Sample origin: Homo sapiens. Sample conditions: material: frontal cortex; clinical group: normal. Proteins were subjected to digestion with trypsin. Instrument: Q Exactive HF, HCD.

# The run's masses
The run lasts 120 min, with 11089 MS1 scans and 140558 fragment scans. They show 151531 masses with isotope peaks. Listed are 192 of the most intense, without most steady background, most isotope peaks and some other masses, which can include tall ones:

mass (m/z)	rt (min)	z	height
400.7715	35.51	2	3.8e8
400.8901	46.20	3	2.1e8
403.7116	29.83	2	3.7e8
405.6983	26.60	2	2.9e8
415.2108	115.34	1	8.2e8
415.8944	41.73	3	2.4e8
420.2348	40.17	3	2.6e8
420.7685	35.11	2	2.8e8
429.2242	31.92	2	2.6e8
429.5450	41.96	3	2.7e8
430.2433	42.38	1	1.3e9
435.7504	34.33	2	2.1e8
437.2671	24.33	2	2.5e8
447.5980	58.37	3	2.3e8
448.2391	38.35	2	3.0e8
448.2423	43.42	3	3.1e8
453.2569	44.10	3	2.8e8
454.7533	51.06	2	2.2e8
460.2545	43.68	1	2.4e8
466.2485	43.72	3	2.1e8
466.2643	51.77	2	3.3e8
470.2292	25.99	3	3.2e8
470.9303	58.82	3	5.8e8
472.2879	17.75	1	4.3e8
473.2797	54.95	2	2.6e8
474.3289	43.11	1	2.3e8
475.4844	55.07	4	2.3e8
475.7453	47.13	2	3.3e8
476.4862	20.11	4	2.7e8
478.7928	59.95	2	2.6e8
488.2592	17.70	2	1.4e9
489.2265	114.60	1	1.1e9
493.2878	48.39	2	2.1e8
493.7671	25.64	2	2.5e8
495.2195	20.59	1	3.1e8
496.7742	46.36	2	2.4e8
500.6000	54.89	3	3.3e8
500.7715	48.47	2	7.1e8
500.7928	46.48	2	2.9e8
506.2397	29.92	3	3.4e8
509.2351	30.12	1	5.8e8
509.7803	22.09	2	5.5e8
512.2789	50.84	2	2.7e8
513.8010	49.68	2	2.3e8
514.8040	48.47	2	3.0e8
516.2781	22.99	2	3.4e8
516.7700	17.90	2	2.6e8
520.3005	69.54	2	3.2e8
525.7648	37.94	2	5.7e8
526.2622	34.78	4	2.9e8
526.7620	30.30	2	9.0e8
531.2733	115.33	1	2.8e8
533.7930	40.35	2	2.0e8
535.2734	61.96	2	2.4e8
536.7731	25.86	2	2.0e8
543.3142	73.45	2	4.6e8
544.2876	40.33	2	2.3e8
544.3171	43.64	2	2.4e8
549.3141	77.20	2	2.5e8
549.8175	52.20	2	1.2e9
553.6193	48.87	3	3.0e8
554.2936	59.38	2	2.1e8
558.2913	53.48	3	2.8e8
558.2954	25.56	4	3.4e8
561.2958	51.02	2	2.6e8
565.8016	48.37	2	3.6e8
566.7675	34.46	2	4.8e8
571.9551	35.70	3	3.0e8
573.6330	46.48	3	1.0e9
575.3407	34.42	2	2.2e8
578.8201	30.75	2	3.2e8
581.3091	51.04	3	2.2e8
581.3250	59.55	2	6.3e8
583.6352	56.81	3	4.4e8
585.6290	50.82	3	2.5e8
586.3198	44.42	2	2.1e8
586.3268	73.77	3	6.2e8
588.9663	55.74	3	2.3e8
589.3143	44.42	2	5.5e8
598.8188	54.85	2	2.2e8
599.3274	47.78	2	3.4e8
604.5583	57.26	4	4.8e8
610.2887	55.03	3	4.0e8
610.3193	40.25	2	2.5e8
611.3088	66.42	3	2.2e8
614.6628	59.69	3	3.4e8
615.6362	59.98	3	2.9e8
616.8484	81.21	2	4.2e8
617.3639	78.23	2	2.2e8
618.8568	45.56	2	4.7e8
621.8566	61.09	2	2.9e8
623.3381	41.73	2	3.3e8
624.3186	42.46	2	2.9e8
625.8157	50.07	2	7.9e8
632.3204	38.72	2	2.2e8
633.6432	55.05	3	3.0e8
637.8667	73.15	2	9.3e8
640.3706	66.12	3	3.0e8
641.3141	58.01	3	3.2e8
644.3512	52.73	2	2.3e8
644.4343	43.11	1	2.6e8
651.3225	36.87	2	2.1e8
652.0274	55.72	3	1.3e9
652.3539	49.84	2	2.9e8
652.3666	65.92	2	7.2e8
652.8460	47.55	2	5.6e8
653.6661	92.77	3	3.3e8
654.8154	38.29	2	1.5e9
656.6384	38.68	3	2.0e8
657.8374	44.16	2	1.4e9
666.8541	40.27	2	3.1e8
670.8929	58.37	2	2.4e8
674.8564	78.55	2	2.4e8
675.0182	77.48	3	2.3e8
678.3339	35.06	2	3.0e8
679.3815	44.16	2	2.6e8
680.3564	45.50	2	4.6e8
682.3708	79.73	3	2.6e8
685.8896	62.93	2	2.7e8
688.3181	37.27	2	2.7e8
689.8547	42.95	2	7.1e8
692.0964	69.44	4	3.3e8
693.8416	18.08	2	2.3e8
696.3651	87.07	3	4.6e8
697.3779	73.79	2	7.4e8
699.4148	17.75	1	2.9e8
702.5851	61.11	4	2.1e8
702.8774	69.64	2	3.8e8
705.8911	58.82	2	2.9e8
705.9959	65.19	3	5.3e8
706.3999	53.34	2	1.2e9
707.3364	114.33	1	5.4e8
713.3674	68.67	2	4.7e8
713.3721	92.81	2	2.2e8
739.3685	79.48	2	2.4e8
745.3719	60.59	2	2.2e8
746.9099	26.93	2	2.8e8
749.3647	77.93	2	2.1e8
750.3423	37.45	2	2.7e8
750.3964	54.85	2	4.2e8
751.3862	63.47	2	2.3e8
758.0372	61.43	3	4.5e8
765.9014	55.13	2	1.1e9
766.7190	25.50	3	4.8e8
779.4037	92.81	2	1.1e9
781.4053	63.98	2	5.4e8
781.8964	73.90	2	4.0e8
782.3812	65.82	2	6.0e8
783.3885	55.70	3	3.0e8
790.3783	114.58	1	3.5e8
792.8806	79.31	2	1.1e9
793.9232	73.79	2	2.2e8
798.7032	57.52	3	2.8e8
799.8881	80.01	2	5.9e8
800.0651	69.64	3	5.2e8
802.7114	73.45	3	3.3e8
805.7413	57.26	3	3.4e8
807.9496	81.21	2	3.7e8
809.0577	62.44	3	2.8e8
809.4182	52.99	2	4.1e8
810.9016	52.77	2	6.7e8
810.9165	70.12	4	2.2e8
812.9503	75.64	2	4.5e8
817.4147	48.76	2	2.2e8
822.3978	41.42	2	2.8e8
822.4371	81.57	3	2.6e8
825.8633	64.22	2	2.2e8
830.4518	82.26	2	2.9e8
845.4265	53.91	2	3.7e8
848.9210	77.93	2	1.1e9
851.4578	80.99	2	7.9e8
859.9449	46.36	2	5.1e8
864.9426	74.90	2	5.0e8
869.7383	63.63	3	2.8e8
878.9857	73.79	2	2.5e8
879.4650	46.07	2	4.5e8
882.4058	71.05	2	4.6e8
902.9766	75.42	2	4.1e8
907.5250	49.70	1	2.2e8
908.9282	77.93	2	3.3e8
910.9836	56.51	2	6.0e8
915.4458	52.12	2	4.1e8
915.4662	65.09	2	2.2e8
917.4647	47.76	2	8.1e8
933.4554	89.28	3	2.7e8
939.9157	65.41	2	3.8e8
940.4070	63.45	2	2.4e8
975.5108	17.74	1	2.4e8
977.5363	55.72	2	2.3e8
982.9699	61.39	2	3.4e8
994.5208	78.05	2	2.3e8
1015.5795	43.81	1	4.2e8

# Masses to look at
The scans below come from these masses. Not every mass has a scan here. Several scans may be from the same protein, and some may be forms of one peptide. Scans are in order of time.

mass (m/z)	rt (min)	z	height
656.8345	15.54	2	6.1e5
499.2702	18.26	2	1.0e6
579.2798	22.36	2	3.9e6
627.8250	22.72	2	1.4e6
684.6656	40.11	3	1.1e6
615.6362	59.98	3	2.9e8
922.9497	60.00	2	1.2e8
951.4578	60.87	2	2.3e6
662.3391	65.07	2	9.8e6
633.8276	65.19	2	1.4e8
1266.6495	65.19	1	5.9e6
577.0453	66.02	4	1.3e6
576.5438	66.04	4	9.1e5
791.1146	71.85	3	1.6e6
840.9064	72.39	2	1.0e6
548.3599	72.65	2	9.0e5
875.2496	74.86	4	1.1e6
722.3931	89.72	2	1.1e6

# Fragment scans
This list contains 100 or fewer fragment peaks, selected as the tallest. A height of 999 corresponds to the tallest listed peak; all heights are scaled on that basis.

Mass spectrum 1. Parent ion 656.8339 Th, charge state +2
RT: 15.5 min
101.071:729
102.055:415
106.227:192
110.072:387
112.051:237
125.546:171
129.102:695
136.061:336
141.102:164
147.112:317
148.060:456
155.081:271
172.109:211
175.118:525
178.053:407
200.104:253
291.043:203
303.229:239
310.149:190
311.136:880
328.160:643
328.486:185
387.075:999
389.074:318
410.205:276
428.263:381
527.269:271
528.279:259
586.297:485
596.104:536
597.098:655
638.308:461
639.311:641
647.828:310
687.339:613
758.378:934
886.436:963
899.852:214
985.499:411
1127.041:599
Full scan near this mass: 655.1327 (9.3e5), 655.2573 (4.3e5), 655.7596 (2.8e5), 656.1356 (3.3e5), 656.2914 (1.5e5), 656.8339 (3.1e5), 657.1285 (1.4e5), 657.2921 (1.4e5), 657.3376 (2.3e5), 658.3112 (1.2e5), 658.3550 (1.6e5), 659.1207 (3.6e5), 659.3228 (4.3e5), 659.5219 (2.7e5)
Marked peaks: {"y1": 175.12, "y6": 586.30, "y7": 687.34, "y8": 758.38, "y9": 886.44, "y10": 985.50, "b2": 200.10, "b3": 328.16, "b3-H2O": 310.15, "b3-NH3": 311.14, "b4-NH3": 410.21, "a1": 101.07, "a2": 172.11, "prec-H2O++": 647.83, "int GP": 155.08, "E immonium": 102.06}
Ranking: {"QAQVQATGPEAGR": "confident"}
Source protein: Microtubule-associated protein 6 (MAP6, Q96JE9)

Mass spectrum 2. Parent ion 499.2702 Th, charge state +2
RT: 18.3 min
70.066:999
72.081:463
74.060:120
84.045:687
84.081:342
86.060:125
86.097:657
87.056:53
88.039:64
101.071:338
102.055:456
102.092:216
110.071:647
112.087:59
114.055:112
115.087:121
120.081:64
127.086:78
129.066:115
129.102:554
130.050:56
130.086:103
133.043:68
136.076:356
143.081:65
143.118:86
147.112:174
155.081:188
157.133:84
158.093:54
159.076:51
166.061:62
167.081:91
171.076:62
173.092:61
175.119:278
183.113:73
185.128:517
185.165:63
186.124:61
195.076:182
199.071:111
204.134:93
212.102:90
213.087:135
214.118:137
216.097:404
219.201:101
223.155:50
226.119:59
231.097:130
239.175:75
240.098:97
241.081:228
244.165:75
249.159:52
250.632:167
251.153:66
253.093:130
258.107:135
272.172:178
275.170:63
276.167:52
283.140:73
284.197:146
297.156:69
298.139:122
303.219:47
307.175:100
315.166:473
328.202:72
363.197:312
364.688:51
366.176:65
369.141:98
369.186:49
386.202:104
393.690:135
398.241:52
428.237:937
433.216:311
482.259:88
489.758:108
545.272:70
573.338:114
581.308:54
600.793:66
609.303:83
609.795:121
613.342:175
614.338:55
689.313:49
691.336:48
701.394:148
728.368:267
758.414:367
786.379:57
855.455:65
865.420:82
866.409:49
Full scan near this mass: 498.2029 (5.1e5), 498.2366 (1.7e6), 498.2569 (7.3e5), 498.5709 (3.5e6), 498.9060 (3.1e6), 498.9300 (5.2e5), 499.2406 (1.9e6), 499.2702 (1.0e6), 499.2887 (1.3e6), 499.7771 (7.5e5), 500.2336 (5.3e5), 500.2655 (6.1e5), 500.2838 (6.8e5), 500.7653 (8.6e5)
Marked peaks: {"y1": 147.11, "y2": 204.13, "y3": 275.17, "y7": 573.34, "y9": 701.39, "y10": 758.41, "y11": 855.46, "y11++": 428.24, "b2": 143.08, "b4": 297.16, "y1-H2O": 129.10, "y1-NH3": 130.09, "y2-H2O": 186.12, "a2": 115.09, "int PGG": 212.10, "int APG": 226.12, "int APGG": 283.14, "P immonium": 70.07, "K-NH3 immonium": 84.08, "L/I immonium": 86.10}
Ranking: {"AAPGGAGGLAAGK": "probable"}
Source protein: Microtubule-associated protein 6 (MAP6, Q96JE9)

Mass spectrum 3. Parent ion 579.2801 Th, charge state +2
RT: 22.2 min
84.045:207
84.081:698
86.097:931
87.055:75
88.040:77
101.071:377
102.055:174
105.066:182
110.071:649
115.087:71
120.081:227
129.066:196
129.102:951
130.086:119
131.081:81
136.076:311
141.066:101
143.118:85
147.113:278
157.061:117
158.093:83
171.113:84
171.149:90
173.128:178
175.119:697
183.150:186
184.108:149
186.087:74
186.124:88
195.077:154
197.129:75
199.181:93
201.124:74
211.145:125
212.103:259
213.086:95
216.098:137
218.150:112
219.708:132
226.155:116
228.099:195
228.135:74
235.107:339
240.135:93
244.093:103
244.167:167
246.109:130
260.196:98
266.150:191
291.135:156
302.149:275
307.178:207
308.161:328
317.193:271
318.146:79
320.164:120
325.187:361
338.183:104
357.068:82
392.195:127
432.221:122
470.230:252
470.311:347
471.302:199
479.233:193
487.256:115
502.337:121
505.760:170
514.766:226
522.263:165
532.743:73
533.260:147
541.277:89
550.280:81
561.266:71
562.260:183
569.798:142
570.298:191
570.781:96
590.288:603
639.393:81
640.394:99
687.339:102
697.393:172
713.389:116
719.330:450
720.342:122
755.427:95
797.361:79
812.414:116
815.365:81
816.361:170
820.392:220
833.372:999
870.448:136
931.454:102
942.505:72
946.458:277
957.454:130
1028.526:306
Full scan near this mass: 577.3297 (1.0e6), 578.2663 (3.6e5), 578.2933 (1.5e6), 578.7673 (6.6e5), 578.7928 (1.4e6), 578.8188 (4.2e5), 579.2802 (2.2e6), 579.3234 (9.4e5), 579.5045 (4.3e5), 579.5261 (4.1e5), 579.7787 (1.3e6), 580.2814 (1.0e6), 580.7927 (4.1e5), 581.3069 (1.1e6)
Marked peaks: {"y1": 175.12, "y3": 317.19, "y4": 432.22, "y6": 590.29, "y7": 719.33, "y8": 833.37, "y9": 946.46, "y10++": 522.26, "b2": 212.10, "b3": 325.19, "y1-NH3": 158.09, "y8-H2O": 815.37, "b2-NH3": 195.08, "b3-H2O": 307.18, "b3-NH3": 308.16, "a1": 87.06, "a2": 184.11, "E-H2O immonium": 84.05, "L/I immonium": 86.10, "D immonium": 88.04, "E immonium": 102.06}
Ranking: {"NPLNEGTDAAR": "confident"}
Source protein: Synaptogyrin-1 (SYNGR1, O43759)

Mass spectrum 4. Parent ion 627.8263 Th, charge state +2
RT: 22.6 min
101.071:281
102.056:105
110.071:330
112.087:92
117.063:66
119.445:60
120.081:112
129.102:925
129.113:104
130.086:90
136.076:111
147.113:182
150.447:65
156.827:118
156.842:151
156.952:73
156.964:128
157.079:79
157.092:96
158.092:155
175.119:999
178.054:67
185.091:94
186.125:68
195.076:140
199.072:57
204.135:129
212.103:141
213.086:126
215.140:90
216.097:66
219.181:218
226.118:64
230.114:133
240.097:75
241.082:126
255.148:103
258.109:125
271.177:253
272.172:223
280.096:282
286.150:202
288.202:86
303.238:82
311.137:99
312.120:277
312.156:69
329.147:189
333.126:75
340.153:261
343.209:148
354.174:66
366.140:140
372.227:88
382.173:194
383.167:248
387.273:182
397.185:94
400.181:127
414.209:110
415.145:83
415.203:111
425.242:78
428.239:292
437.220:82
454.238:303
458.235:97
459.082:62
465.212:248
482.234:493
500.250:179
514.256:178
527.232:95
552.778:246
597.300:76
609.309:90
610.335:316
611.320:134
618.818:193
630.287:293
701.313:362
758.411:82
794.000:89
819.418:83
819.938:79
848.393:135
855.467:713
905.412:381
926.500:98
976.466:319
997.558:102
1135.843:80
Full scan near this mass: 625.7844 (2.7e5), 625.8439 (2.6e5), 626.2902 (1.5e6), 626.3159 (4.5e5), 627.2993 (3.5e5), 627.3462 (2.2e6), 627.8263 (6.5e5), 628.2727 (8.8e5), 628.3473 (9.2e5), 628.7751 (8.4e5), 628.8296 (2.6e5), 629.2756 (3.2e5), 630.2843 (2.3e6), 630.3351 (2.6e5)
Compared with scan 2, this peptide measures about 257.11 Da heavier. The peaks in common include that scan's y1, y2, y10, y11 and y11++.
Marked peaks: {"y1": 147.11, "y2": 204.14, "y10": 758.41, "y11": 855.47, "y11++": 428.24, "y12": 926.50, "y13": 997.56, "b2": 258.11, "b3": 329.15, "b4": 400.18, "y1-H2O": 129.10, "y1-NH3": 130.09, "y2-H2O": 186.13, "b2-H2O": 240.10, "b2-NH3": 241.08, "b3-H2O": 311.14, "b3-NH3": 312.12, "b4-H2O": 382.17, "a1": 101.07, "a2": 230.11, "prec-H2O++": 618.82, "int PGG": 212.10, "int APG": 226.12, "int PGGAGG": 397.19, "E immonium": 102.06}
Ranking: {"QEAAPGGAGGLAAGK": "probable"}
Source protein: Microtubule-associated protein 6 (MAP6, Q96JE9)

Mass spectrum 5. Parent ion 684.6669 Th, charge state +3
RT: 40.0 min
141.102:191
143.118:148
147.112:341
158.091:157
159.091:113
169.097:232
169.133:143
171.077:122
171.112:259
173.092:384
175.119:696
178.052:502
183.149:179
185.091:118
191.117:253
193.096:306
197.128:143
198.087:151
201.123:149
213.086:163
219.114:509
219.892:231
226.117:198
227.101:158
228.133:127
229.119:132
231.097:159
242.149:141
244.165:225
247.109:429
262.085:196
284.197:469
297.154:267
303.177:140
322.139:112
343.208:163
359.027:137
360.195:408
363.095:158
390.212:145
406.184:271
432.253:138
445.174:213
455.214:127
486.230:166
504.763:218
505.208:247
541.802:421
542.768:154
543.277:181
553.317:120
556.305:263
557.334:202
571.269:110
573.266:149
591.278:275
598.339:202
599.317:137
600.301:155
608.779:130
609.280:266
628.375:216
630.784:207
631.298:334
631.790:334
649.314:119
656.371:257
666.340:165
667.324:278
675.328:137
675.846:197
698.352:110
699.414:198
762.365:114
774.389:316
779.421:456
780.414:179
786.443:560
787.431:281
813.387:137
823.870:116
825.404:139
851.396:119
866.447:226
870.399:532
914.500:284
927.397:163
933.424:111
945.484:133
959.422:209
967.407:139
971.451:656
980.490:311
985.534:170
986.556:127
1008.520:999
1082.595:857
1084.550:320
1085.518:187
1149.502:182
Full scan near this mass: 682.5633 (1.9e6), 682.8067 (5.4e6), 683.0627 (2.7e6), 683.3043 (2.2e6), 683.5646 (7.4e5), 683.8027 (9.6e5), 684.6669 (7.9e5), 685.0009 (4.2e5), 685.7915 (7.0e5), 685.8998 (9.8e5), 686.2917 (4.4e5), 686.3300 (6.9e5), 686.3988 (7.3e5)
Marked peaks: {"y1": 175.12, "y2": 303.18, "y4": 553.32, "y6": 779.42, "y6++": 390.21, "y7": 866.45, "y8": 980.49, "y13++": 774.39, "b2": 262.09, "b4": 505.21, "b8": 959.42, "y1-NH3": 158.09}
Ranking: {"TC(+57.02)KDPIEDINSPEHIQR": "probable"}
Source protein: Gamma-aminobutyric acid type B receptor subunit 2 (GABBR2, O75899)

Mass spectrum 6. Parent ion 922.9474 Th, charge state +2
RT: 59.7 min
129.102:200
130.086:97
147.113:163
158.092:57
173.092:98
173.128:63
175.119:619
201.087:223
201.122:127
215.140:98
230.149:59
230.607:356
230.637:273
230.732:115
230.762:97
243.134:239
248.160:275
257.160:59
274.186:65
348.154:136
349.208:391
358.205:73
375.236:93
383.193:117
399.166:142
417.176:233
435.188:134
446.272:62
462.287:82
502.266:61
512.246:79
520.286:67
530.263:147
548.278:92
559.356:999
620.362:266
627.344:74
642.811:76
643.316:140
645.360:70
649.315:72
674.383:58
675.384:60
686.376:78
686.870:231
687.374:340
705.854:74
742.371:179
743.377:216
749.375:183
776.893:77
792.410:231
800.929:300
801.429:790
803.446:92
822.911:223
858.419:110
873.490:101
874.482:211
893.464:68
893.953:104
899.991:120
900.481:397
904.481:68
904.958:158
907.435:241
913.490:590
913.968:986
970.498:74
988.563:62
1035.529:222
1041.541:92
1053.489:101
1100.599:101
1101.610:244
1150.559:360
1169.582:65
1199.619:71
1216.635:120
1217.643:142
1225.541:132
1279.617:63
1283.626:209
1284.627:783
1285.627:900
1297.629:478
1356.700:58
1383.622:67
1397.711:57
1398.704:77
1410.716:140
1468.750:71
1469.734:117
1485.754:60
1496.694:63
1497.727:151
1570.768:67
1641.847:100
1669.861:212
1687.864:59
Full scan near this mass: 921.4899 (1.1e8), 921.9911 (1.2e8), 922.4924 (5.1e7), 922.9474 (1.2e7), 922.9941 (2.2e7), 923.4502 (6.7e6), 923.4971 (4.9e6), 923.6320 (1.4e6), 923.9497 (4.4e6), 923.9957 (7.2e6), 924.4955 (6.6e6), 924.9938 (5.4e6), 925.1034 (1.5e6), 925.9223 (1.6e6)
Marked peaks: {"y1": 147.11, "y2": 248.16, "y3": 349.21, "y4": 462.29, "y6": 620.36, "y8": 792.41, "y9": 907.44, "y10": 1035.53, "y11": 1150.56, "y12": 1297.63, "y12++": 649.32, "y13": 1410.72, "y13++": 705.85, "y14": 1497.73, "y14++": 749.38, "y15++": 822.91, "y16++": 858.42, "b2": 201.09, "b3": 348.15, "b4": 435.19, "b5": 548.28, "b9": 1053.49, "b11": 1225.54, "b13": 1383.62, "b14": 1496.69, "y1-H2O": 129.10, "y1-NH3": 130.09, "y2-H2O": 230.15, "y12-H2O": 1279.62, "b4-H2O": 417.18, "b5-H2O": 530.26, "a2": 173.09}
Ranking: {"EAFSLFDKDGDGTITTK": "confident"}
Source protein: Calmodulin-1 (CALM1, P0DP23)
Probably mixed in: LEVERDNLAQDLATVR, charge 2, m/z 921.49; its peaks: y1 175.12, b2 243.13, y2 274.19, y3 375.24, y4 446.27, y5 559.36, b5 627.34, y6 674.38, b6 742.37, y10 1100.60, b11 1283.63

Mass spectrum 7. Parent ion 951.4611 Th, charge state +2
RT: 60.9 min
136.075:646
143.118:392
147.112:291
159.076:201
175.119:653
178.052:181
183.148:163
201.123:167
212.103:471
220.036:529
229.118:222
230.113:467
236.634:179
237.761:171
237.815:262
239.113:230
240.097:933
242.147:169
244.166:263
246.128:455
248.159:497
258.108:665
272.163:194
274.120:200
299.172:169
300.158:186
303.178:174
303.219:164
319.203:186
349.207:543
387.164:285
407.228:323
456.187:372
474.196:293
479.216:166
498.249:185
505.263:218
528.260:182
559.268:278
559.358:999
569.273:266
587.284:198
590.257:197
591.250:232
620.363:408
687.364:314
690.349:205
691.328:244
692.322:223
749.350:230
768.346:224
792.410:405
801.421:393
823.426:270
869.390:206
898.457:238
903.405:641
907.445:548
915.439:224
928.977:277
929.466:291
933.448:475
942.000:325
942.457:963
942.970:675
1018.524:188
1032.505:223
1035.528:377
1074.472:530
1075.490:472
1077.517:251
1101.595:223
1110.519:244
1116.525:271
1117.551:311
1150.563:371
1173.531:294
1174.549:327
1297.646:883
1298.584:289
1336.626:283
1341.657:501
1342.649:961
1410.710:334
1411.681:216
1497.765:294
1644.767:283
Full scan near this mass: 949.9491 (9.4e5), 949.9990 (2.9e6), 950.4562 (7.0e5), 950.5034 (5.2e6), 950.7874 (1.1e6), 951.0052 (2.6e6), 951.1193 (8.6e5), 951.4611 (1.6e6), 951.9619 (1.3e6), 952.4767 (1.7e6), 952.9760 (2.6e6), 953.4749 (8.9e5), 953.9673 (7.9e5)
Marked peaks: {"y1": 147.11, "y2": 248.16, "y3": 349.21, "y6": 620.36, "y8": 792.41, "y9": 907.45, "y10": 1035.53, "y11": 1150.56, "y12": 1297.65, "y13": 1410.71, "y14": 1497.77, "b2": 258.11, "b8++": 498.25, "b9": 1110.52, "y10-NH3": 1018.52, "b2-H2O": 240.10, "b3-H2O": 387.16, "b4-H2O": 474.20, "b5-H2O": 587.28, "b14-H2O++": 768.35, "b16-H2O++": 869.39, "a1": 159.08, "a2": 230.11, "prec-H2O++": 942.46, "int GTI": 272.16}
Ranking: {"E(+57.02)AFSLFDKDGDGTITTK": "unlikely", "(+57.02)-EAFSLFDKDGDGTITTK": "unlikely"}
Source protein: Calmodulin-1 (CALM1, P0DP23), if the peptide is right

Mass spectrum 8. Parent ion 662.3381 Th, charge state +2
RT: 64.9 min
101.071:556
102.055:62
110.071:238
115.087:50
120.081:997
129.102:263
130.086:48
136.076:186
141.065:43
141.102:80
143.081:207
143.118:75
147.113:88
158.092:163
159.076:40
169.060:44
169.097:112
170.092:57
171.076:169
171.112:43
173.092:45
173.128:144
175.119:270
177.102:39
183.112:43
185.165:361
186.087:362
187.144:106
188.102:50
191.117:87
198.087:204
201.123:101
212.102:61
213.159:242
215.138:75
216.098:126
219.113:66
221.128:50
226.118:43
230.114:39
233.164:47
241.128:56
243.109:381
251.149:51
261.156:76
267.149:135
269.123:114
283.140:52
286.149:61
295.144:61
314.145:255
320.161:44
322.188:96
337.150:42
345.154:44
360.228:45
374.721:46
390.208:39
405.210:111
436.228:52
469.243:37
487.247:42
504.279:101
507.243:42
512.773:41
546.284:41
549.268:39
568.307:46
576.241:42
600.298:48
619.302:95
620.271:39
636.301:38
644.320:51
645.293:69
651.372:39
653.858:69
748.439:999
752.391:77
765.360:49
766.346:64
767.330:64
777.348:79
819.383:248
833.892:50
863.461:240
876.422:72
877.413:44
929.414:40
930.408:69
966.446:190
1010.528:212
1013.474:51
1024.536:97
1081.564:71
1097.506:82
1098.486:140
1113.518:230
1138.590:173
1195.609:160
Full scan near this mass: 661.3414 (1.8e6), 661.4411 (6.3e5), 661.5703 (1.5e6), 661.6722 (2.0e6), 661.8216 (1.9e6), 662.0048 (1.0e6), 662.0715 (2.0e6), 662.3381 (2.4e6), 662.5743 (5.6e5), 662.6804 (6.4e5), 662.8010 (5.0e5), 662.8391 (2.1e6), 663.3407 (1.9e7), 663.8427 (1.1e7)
Marked peaks: {"y1": 175.12, "y6": 748.44, "y6++": 374.72, "y7": 863.46, "y8": 1010.53, "y9": 1081.56, "y10": 1138.59, "y11": 1195.61, "b2": 186.09, "b3": 243.11, "b4": 314.15, "b6": 576.24, "a1": 101.07, "a2": 158.09, "a4": 286.15, "int LV-CO": 185.17, "int TL-CO": 187.14, "int AF-CO": 191.12, "int LV": 213.16, "int TL": 215.14, "int AF": 219.11, "F immonium": 120.08, "Y immonium": 136.08}
Ranking: {"(+57.02)-AGGAFDPYTLVR": "probable"}
Source protein: Synaptogyrin-1 (SYNGR1, O43759)

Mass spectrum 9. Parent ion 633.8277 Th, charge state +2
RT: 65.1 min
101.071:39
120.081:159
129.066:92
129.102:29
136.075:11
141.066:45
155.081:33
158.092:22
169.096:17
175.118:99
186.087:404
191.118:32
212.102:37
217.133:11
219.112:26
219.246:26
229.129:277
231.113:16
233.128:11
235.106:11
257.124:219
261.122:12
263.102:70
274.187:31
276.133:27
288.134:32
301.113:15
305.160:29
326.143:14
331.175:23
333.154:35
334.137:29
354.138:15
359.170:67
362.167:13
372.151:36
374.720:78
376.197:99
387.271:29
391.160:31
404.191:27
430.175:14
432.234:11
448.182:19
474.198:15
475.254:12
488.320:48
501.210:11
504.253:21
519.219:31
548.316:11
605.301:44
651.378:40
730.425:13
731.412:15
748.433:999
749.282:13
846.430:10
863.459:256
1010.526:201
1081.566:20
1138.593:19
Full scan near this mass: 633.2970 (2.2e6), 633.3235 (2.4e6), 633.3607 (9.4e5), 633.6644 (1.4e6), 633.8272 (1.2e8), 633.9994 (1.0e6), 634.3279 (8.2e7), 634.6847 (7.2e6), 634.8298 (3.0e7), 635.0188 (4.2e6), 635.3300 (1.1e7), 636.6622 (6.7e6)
Compared with scan 8, this peptide measures about 57.02 Da lighter. Shared peaks include scan 8's y1, y6, y6++, y7, y8, y9 and y10. Moved by the same mass: scan 8's b2 to 129.07, b3 to 186.09, b4 to 257.12, b6 to 519.22.
Marked peaks: {"y1": 175.12, "y2": 274.19, "y3": 387.27, "y4": 488.32, "y5": 651.38, "y6": 748.43, "y6++": 374.72, "y7": 863.46, "y7++": 432.23, "y8": 1010.53, "y9": 1081.57, "y10": 1138.59, "b2": 129.07, "b3": 186.09, "b4": 257.12, "b5": 404.19, "b6": 519.22, "y6-H2O": 730.43, "y6-NH3": 731.41, "y7-NH3": 846.43, "b6-H2O": 501.21, "a2": 101.07, "a3": 158.09, "a4": 229.13, "a5": 376.20, "int AF-CO": 191.12, "int AF": 219.11, "int PY-CO": 233.13, "int FD-CO": 235.11, "int PY": 261.12, "int FD": 263.10, "int GAF": 276.13, "int GGAF": 333.15, "int AFD": 334.14, "int GAFD": 391.16, "int PYTL": 475.25, "F immonium": 120.08, "Y immonium": 136.08}
Ranking: {"AGGAFDPYTLVR": "confident"}
Source protein: Synaptogyrin-1 (SYNGR1, O43759)

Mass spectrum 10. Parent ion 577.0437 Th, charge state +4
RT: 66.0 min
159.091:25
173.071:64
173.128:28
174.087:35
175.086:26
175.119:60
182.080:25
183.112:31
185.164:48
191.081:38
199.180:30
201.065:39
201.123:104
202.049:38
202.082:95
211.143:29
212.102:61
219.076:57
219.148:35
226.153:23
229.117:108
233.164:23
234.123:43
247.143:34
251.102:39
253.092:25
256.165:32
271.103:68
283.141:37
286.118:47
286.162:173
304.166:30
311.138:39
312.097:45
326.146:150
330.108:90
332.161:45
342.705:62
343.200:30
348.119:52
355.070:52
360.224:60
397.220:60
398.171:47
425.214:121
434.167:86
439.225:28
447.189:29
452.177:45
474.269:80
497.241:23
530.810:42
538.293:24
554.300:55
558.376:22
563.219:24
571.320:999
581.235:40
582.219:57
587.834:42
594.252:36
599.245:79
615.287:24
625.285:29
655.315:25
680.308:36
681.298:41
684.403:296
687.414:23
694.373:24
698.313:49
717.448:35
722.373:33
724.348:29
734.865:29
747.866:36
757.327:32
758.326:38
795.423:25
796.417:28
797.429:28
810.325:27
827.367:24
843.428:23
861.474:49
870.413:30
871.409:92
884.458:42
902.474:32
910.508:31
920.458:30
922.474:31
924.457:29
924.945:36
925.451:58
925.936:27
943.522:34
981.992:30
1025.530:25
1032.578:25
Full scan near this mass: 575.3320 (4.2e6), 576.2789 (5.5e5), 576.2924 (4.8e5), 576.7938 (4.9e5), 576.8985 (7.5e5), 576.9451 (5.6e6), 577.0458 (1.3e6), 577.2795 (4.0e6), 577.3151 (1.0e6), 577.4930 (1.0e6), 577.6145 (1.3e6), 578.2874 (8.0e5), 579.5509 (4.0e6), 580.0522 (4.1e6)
Marked peaks: {"y1": 175.12, "y5": 558.38, "y6": 687.41, "y16++": 924.95, "b2": 229.12, "a2": 201.12, "y16++ isotope": 925.45}
Ranking: {"IDLLDDSC(+57.02)IKNEEAEALAKR at M+2": "unlikely"}
Source protein: Ras-related protein Rab-23 (RAB23, Q9ULC3), if the peptide is right

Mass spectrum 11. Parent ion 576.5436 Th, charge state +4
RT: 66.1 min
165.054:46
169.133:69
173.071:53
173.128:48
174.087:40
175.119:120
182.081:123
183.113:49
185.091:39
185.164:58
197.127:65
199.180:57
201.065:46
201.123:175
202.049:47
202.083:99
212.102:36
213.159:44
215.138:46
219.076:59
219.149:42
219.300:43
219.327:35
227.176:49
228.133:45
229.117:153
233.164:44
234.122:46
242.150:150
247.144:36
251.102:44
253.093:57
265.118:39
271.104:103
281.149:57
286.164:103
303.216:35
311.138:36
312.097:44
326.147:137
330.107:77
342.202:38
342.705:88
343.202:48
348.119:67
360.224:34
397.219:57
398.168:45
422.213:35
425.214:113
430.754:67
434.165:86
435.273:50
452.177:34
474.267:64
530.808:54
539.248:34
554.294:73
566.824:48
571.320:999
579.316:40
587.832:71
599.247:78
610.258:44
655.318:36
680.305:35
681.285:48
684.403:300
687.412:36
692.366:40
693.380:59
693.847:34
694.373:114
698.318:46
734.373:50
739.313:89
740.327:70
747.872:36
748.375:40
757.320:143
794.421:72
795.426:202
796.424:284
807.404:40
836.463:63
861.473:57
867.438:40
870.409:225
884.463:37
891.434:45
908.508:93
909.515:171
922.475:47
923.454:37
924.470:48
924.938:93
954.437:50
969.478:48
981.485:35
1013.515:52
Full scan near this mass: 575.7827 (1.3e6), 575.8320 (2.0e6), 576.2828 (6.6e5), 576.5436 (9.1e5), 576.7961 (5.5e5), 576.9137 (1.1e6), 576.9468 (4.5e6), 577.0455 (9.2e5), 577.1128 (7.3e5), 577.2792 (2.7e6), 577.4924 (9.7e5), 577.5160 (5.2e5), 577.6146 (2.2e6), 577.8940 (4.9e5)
Marked peaks: {"y1": 175.12, "y2": 303.22, "y6": 687.41, "y15++": 867.44, "y16++": 924.94, "y17++": 981.49, "y18+++": 692.37, "b2": 229.12, "b3": 342.20, "a2": 201.12}
Ranking: {"IDLLDDSC(+57.02)IKNEEAEALAKR": "probable"}
Source protein: Ras-related protein Rab-23 (RAB23, Q9ULC3)

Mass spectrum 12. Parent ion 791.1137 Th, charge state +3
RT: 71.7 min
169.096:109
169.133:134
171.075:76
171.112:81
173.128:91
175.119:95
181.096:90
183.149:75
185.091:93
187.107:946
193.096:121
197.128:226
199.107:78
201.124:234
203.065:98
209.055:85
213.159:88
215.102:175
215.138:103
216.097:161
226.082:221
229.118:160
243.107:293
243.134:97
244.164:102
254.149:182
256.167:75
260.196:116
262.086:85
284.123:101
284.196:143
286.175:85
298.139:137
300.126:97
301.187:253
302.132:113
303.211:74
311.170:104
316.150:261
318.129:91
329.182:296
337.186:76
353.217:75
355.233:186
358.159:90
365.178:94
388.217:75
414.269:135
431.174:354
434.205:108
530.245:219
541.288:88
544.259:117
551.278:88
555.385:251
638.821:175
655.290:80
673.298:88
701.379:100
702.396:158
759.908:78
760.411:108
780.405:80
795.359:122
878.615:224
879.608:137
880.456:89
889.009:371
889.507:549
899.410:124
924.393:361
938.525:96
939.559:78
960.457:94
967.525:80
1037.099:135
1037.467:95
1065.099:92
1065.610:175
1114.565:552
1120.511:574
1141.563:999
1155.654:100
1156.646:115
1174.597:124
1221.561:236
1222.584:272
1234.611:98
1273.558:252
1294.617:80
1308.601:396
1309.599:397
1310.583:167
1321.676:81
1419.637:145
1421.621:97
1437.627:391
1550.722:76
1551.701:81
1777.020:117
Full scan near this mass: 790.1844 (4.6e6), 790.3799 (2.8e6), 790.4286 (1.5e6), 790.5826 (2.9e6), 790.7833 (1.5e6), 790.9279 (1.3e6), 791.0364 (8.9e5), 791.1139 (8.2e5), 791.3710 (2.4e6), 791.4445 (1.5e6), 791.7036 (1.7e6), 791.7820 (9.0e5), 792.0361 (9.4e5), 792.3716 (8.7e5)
Marked peaks: {"y5": 555.39, "y8": 878.62, "y16": 1777.02, "y16++": 889.01, "y17++": 938.53, "y20++": 1065.10, "b2": 243.11, "b3": 300.13, "b2-NH3": 226.08, "y16++ isotope": 889.51, "y20++ isotope": 1065.61}
Ranking: {"NQGPVVPESVKN(+0.98)QDPILPVLVK": "unlikely", "NQGPVVPESVKNQ(+0.98)DPILPVLVK": "unlikely"}
Source protein: Microtubule-associated protein 6 (MAP6, Q96JE9), if the peptide is right

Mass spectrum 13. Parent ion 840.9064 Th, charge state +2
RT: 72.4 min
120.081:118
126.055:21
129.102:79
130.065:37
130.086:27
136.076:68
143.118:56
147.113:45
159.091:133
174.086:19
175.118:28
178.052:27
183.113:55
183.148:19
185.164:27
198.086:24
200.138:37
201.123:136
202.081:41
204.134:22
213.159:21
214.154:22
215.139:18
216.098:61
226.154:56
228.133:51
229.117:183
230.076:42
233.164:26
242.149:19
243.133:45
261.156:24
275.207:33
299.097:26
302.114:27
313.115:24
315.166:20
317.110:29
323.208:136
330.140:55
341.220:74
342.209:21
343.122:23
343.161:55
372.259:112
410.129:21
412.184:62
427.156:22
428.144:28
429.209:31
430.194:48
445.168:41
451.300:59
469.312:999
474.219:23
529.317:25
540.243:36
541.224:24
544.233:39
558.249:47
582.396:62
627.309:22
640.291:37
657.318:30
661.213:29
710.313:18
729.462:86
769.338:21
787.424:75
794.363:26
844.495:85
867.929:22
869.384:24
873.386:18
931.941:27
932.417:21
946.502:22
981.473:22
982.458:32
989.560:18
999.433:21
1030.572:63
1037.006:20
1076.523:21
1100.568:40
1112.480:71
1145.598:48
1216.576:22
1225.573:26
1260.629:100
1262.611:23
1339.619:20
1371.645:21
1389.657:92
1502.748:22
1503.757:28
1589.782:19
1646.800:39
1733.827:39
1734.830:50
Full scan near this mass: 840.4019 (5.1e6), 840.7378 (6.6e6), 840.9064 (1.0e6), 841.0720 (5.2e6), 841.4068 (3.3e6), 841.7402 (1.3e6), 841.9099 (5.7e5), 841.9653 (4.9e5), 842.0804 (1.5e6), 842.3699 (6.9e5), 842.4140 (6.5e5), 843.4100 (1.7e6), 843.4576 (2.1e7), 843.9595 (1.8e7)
Marked peaks: {"y1": 147.11, "y2": 204.13, "y3": 261.16, "y8": 794.36, "y11": 1112.48, "y12": 1225.57, "y13": 1339.62, "b2": 229.12, "y1-H2O": 129.10, "y1-NH3": 130.09, "a2": 201.12, "F immonium": 120.08}
Ranking: {"DILNLGNFTESTDGGK": "probable"}
Source protein: Gamma-aminobutyric acid type B receptor subunit 2 (GABBR2, O75899)

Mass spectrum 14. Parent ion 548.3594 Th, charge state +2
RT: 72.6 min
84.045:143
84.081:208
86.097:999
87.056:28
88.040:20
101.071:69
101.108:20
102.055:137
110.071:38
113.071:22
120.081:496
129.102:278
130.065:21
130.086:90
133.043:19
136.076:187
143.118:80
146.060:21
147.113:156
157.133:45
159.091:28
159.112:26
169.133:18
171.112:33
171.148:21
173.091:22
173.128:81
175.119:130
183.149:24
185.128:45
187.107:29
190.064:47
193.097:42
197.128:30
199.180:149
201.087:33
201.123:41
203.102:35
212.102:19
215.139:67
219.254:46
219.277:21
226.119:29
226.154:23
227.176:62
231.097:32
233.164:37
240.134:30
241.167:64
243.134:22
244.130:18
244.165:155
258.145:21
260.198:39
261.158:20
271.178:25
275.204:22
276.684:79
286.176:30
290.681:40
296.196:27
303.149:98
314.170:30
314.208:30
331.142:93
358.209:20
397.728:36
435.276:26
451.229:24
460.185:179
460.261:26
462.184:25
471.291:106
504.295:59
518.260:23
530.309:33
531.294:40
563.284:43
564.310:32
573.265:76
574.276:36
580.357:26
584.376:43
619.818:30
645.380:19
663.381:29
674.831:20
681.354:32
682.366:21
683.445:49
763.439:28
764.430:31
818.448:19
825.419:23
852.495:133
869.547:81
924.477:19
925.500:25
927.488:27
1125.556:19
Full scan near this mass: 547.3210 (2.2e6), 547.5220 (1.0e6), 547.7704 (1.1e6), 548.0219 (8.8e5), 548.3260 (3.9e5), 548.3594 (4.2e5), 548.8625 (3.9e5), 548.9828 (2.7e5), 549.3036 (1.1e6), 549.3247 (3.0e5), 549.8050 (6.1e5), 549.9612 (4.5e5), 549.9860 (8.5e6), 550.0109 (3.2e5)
Marked peaks: {"y1": 147.11, "y2": 260.20, "y4": 471.29, "y5": 584.38, "y6": 683.45, "y8": 869.55, "y8++": 435.28, "b2": 227.18, "b3": 314.21, "y1-H2O": 129.10, "y1-NH3": 130.09, "b3-H2O": 296.20, "a2": 199.18, "int SVV": 286.18, "K-NH3 immonium": 84.08, "L/I immonium": 86.10, "N immonium": 87.06, "K immonium": 101.11}
Ranking: {"LLSVVLPNIK": "confident"}
Source protein: E3 ubiquitin-protein ligase UBR1 (UBR1, Q8IWV7)

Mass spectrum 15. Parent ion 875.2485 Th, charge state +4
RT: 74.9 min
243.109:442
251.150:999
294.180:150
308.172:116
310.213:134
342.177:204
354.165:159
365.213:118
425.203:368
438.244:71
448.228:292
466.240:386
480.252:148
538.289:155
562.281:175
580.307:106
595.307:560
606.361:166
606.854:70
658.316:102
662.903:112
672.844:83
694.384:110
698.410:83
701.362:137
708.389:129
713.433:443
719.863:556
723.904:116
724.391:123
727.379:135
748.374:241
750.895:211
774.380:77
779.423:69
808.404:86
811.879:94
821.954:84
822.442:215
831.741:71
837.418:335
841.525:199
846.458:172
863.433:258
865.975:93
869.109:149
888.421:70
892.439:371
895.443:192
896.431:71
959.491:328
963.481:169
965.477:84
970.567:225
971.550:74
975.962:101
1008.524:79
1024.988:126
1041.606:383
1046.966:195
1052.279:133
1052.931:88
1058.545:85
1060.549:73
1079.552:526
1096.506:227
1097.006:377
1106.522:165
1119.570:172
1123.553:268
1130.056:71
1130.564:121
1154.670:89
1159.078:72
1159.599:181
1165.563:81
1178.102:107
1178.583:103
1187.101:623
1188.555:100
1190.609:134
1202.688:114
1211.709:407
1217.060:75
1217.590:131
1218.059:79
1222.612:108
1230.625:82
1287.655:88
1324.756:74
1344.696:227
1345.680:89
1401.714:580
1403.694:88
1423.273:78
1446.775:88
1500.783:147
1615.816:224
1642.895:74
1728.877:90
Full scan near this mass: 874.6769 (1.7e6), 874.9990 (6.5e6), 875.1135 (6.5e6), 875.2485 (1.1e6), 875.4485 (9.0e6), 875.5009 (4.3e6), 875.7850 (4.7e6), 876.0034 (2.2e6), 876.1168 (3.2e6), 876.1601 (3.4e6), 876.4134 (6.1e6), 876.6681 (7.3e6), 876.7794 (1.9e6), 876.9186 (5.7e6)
Marked peaks: none
Ranking: unidentified

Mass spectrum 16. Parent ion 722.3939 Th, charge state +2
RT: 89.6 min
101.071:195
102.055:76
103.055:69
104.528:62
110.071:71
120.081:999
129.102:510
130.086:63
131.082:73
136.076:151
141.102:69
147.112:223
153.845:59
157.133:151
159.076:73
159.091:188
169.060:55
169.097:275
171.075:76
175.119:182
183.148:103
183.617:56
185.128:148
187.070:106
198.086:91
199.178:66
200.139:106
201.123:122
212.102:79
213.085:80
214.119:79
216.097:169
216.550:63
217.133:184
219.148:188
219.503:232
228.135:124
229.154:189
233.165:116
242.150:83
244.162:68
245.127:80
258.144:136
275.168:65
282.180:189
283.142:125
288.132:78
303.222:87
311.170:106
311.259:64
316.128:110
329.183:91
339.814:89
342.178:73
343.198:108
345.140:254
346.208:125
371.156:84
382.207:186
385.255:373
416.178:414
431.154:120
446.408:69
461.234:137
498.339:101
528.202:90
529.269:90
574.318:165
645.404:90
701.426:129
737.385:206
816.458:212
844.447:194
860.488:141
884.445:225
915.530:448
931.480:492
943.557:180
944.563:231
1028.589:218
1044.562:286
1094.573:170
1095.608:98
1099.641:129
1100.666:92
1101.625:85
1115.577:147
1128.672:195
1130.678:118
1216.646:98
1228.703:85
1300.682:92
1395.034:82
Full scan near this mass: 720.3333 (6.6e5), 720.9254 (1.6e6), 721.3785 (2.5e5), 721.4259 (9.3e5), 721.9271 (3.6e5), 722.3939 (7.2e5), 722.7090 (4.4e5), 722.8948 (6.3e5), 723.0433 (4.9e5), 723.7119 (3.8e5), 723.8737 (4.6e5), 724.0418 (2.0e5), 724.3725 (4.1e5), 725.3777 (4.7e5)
Marked peaks: {"y1": 175.12, "y7": 915.53, "y8": 1044.56, "b2": 258.14, "b3": 329.18, "b5": 529.27, "b3-H2O": 311.17, "b4-H2O": 382.21, "Q immonium": 101.07, "E immonium": 102.06}
Ranking: {"KEAAEKEQELLR": "possible"}
Source protein: Guanylate-binding protein 7 (GBP7, Q8N8V2) (or a close relative), if the peptide is right

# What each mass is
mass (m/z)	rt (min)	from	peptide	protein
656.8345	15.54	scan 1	QAQVQATGPEAGR	MAP6
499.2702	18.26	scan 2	AAPGGAGGLAAGK	MAP6
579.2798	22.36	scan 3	NPLNEGTDAAR	SYNGR1
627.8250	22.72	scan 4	QEAAPGGAGGLAAGK	MAP6
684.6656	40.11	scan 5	TC(+57.02)KDPIEDINSPEHIQR	GABBR2
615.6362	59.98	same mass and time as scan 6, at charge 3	EAFSLFDKDGDGTITTK	CALM1
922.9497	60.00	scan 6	EAFSLFDKDGDGTITTK	CALM1
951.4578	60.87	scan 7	E(+57.02)AFSLFDKDGDGTITTK (only a guess)	CALM1, if the peptide is right
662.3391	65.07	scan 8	(+57.02)-AGGAFDPYTLVR	SYNGR1
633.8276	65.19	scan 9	AGGAFDPYTLVR	SYNGR1
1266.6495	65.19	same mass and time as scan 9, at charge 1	AGGAFDPYTLVR	SYNGR1
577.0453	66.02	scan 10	IDLLDDSC(+57.02)IKNEEAEALAKR at M+2 (only a guess)	RAB23, if the peptide is right
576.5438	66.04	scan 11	IDLLDDSC(+57.02)IKNEEAEALAKR	RAB23
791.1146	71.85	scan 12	NQGPVVPESVKN(+0.98)QDPILPVLVK (only a guess)	MAP6, if the peptide is right
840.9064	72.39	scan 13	DILNLGNFTESTDGGK	GABBR2
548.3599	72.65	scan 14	LLSVVLPNIK	UBR1
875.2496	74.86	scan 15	unlabelled	-
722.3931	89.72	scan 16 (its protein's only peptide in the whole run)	KEAAEKEQELLR (uncertain)	GBP7 (or a close relative), if the peptide is right (rests on one peptide)

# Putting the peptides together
- Scans 1, 2 and 4: 3 peptides of Microtubule-associated protein 6 (MAP6, Q96JE9). These scans cover residues 215-229 and 265-277 of its 813 residues. Scan 12 may belong here too.
- Scans 3, 8 and 9: 2 peptides of Synaptogyrin-1 (SYNGR1, O43759). These scans cover residues 11-22 and 138-148 of its 233 residues.
- Scans 5 and 13: 2 peptides of Gamma-aminobutyric acid type B receptor subunit 2 (GABBR2, O75899). These scans cover residues 836-851 and 874-890 of its 941 residues.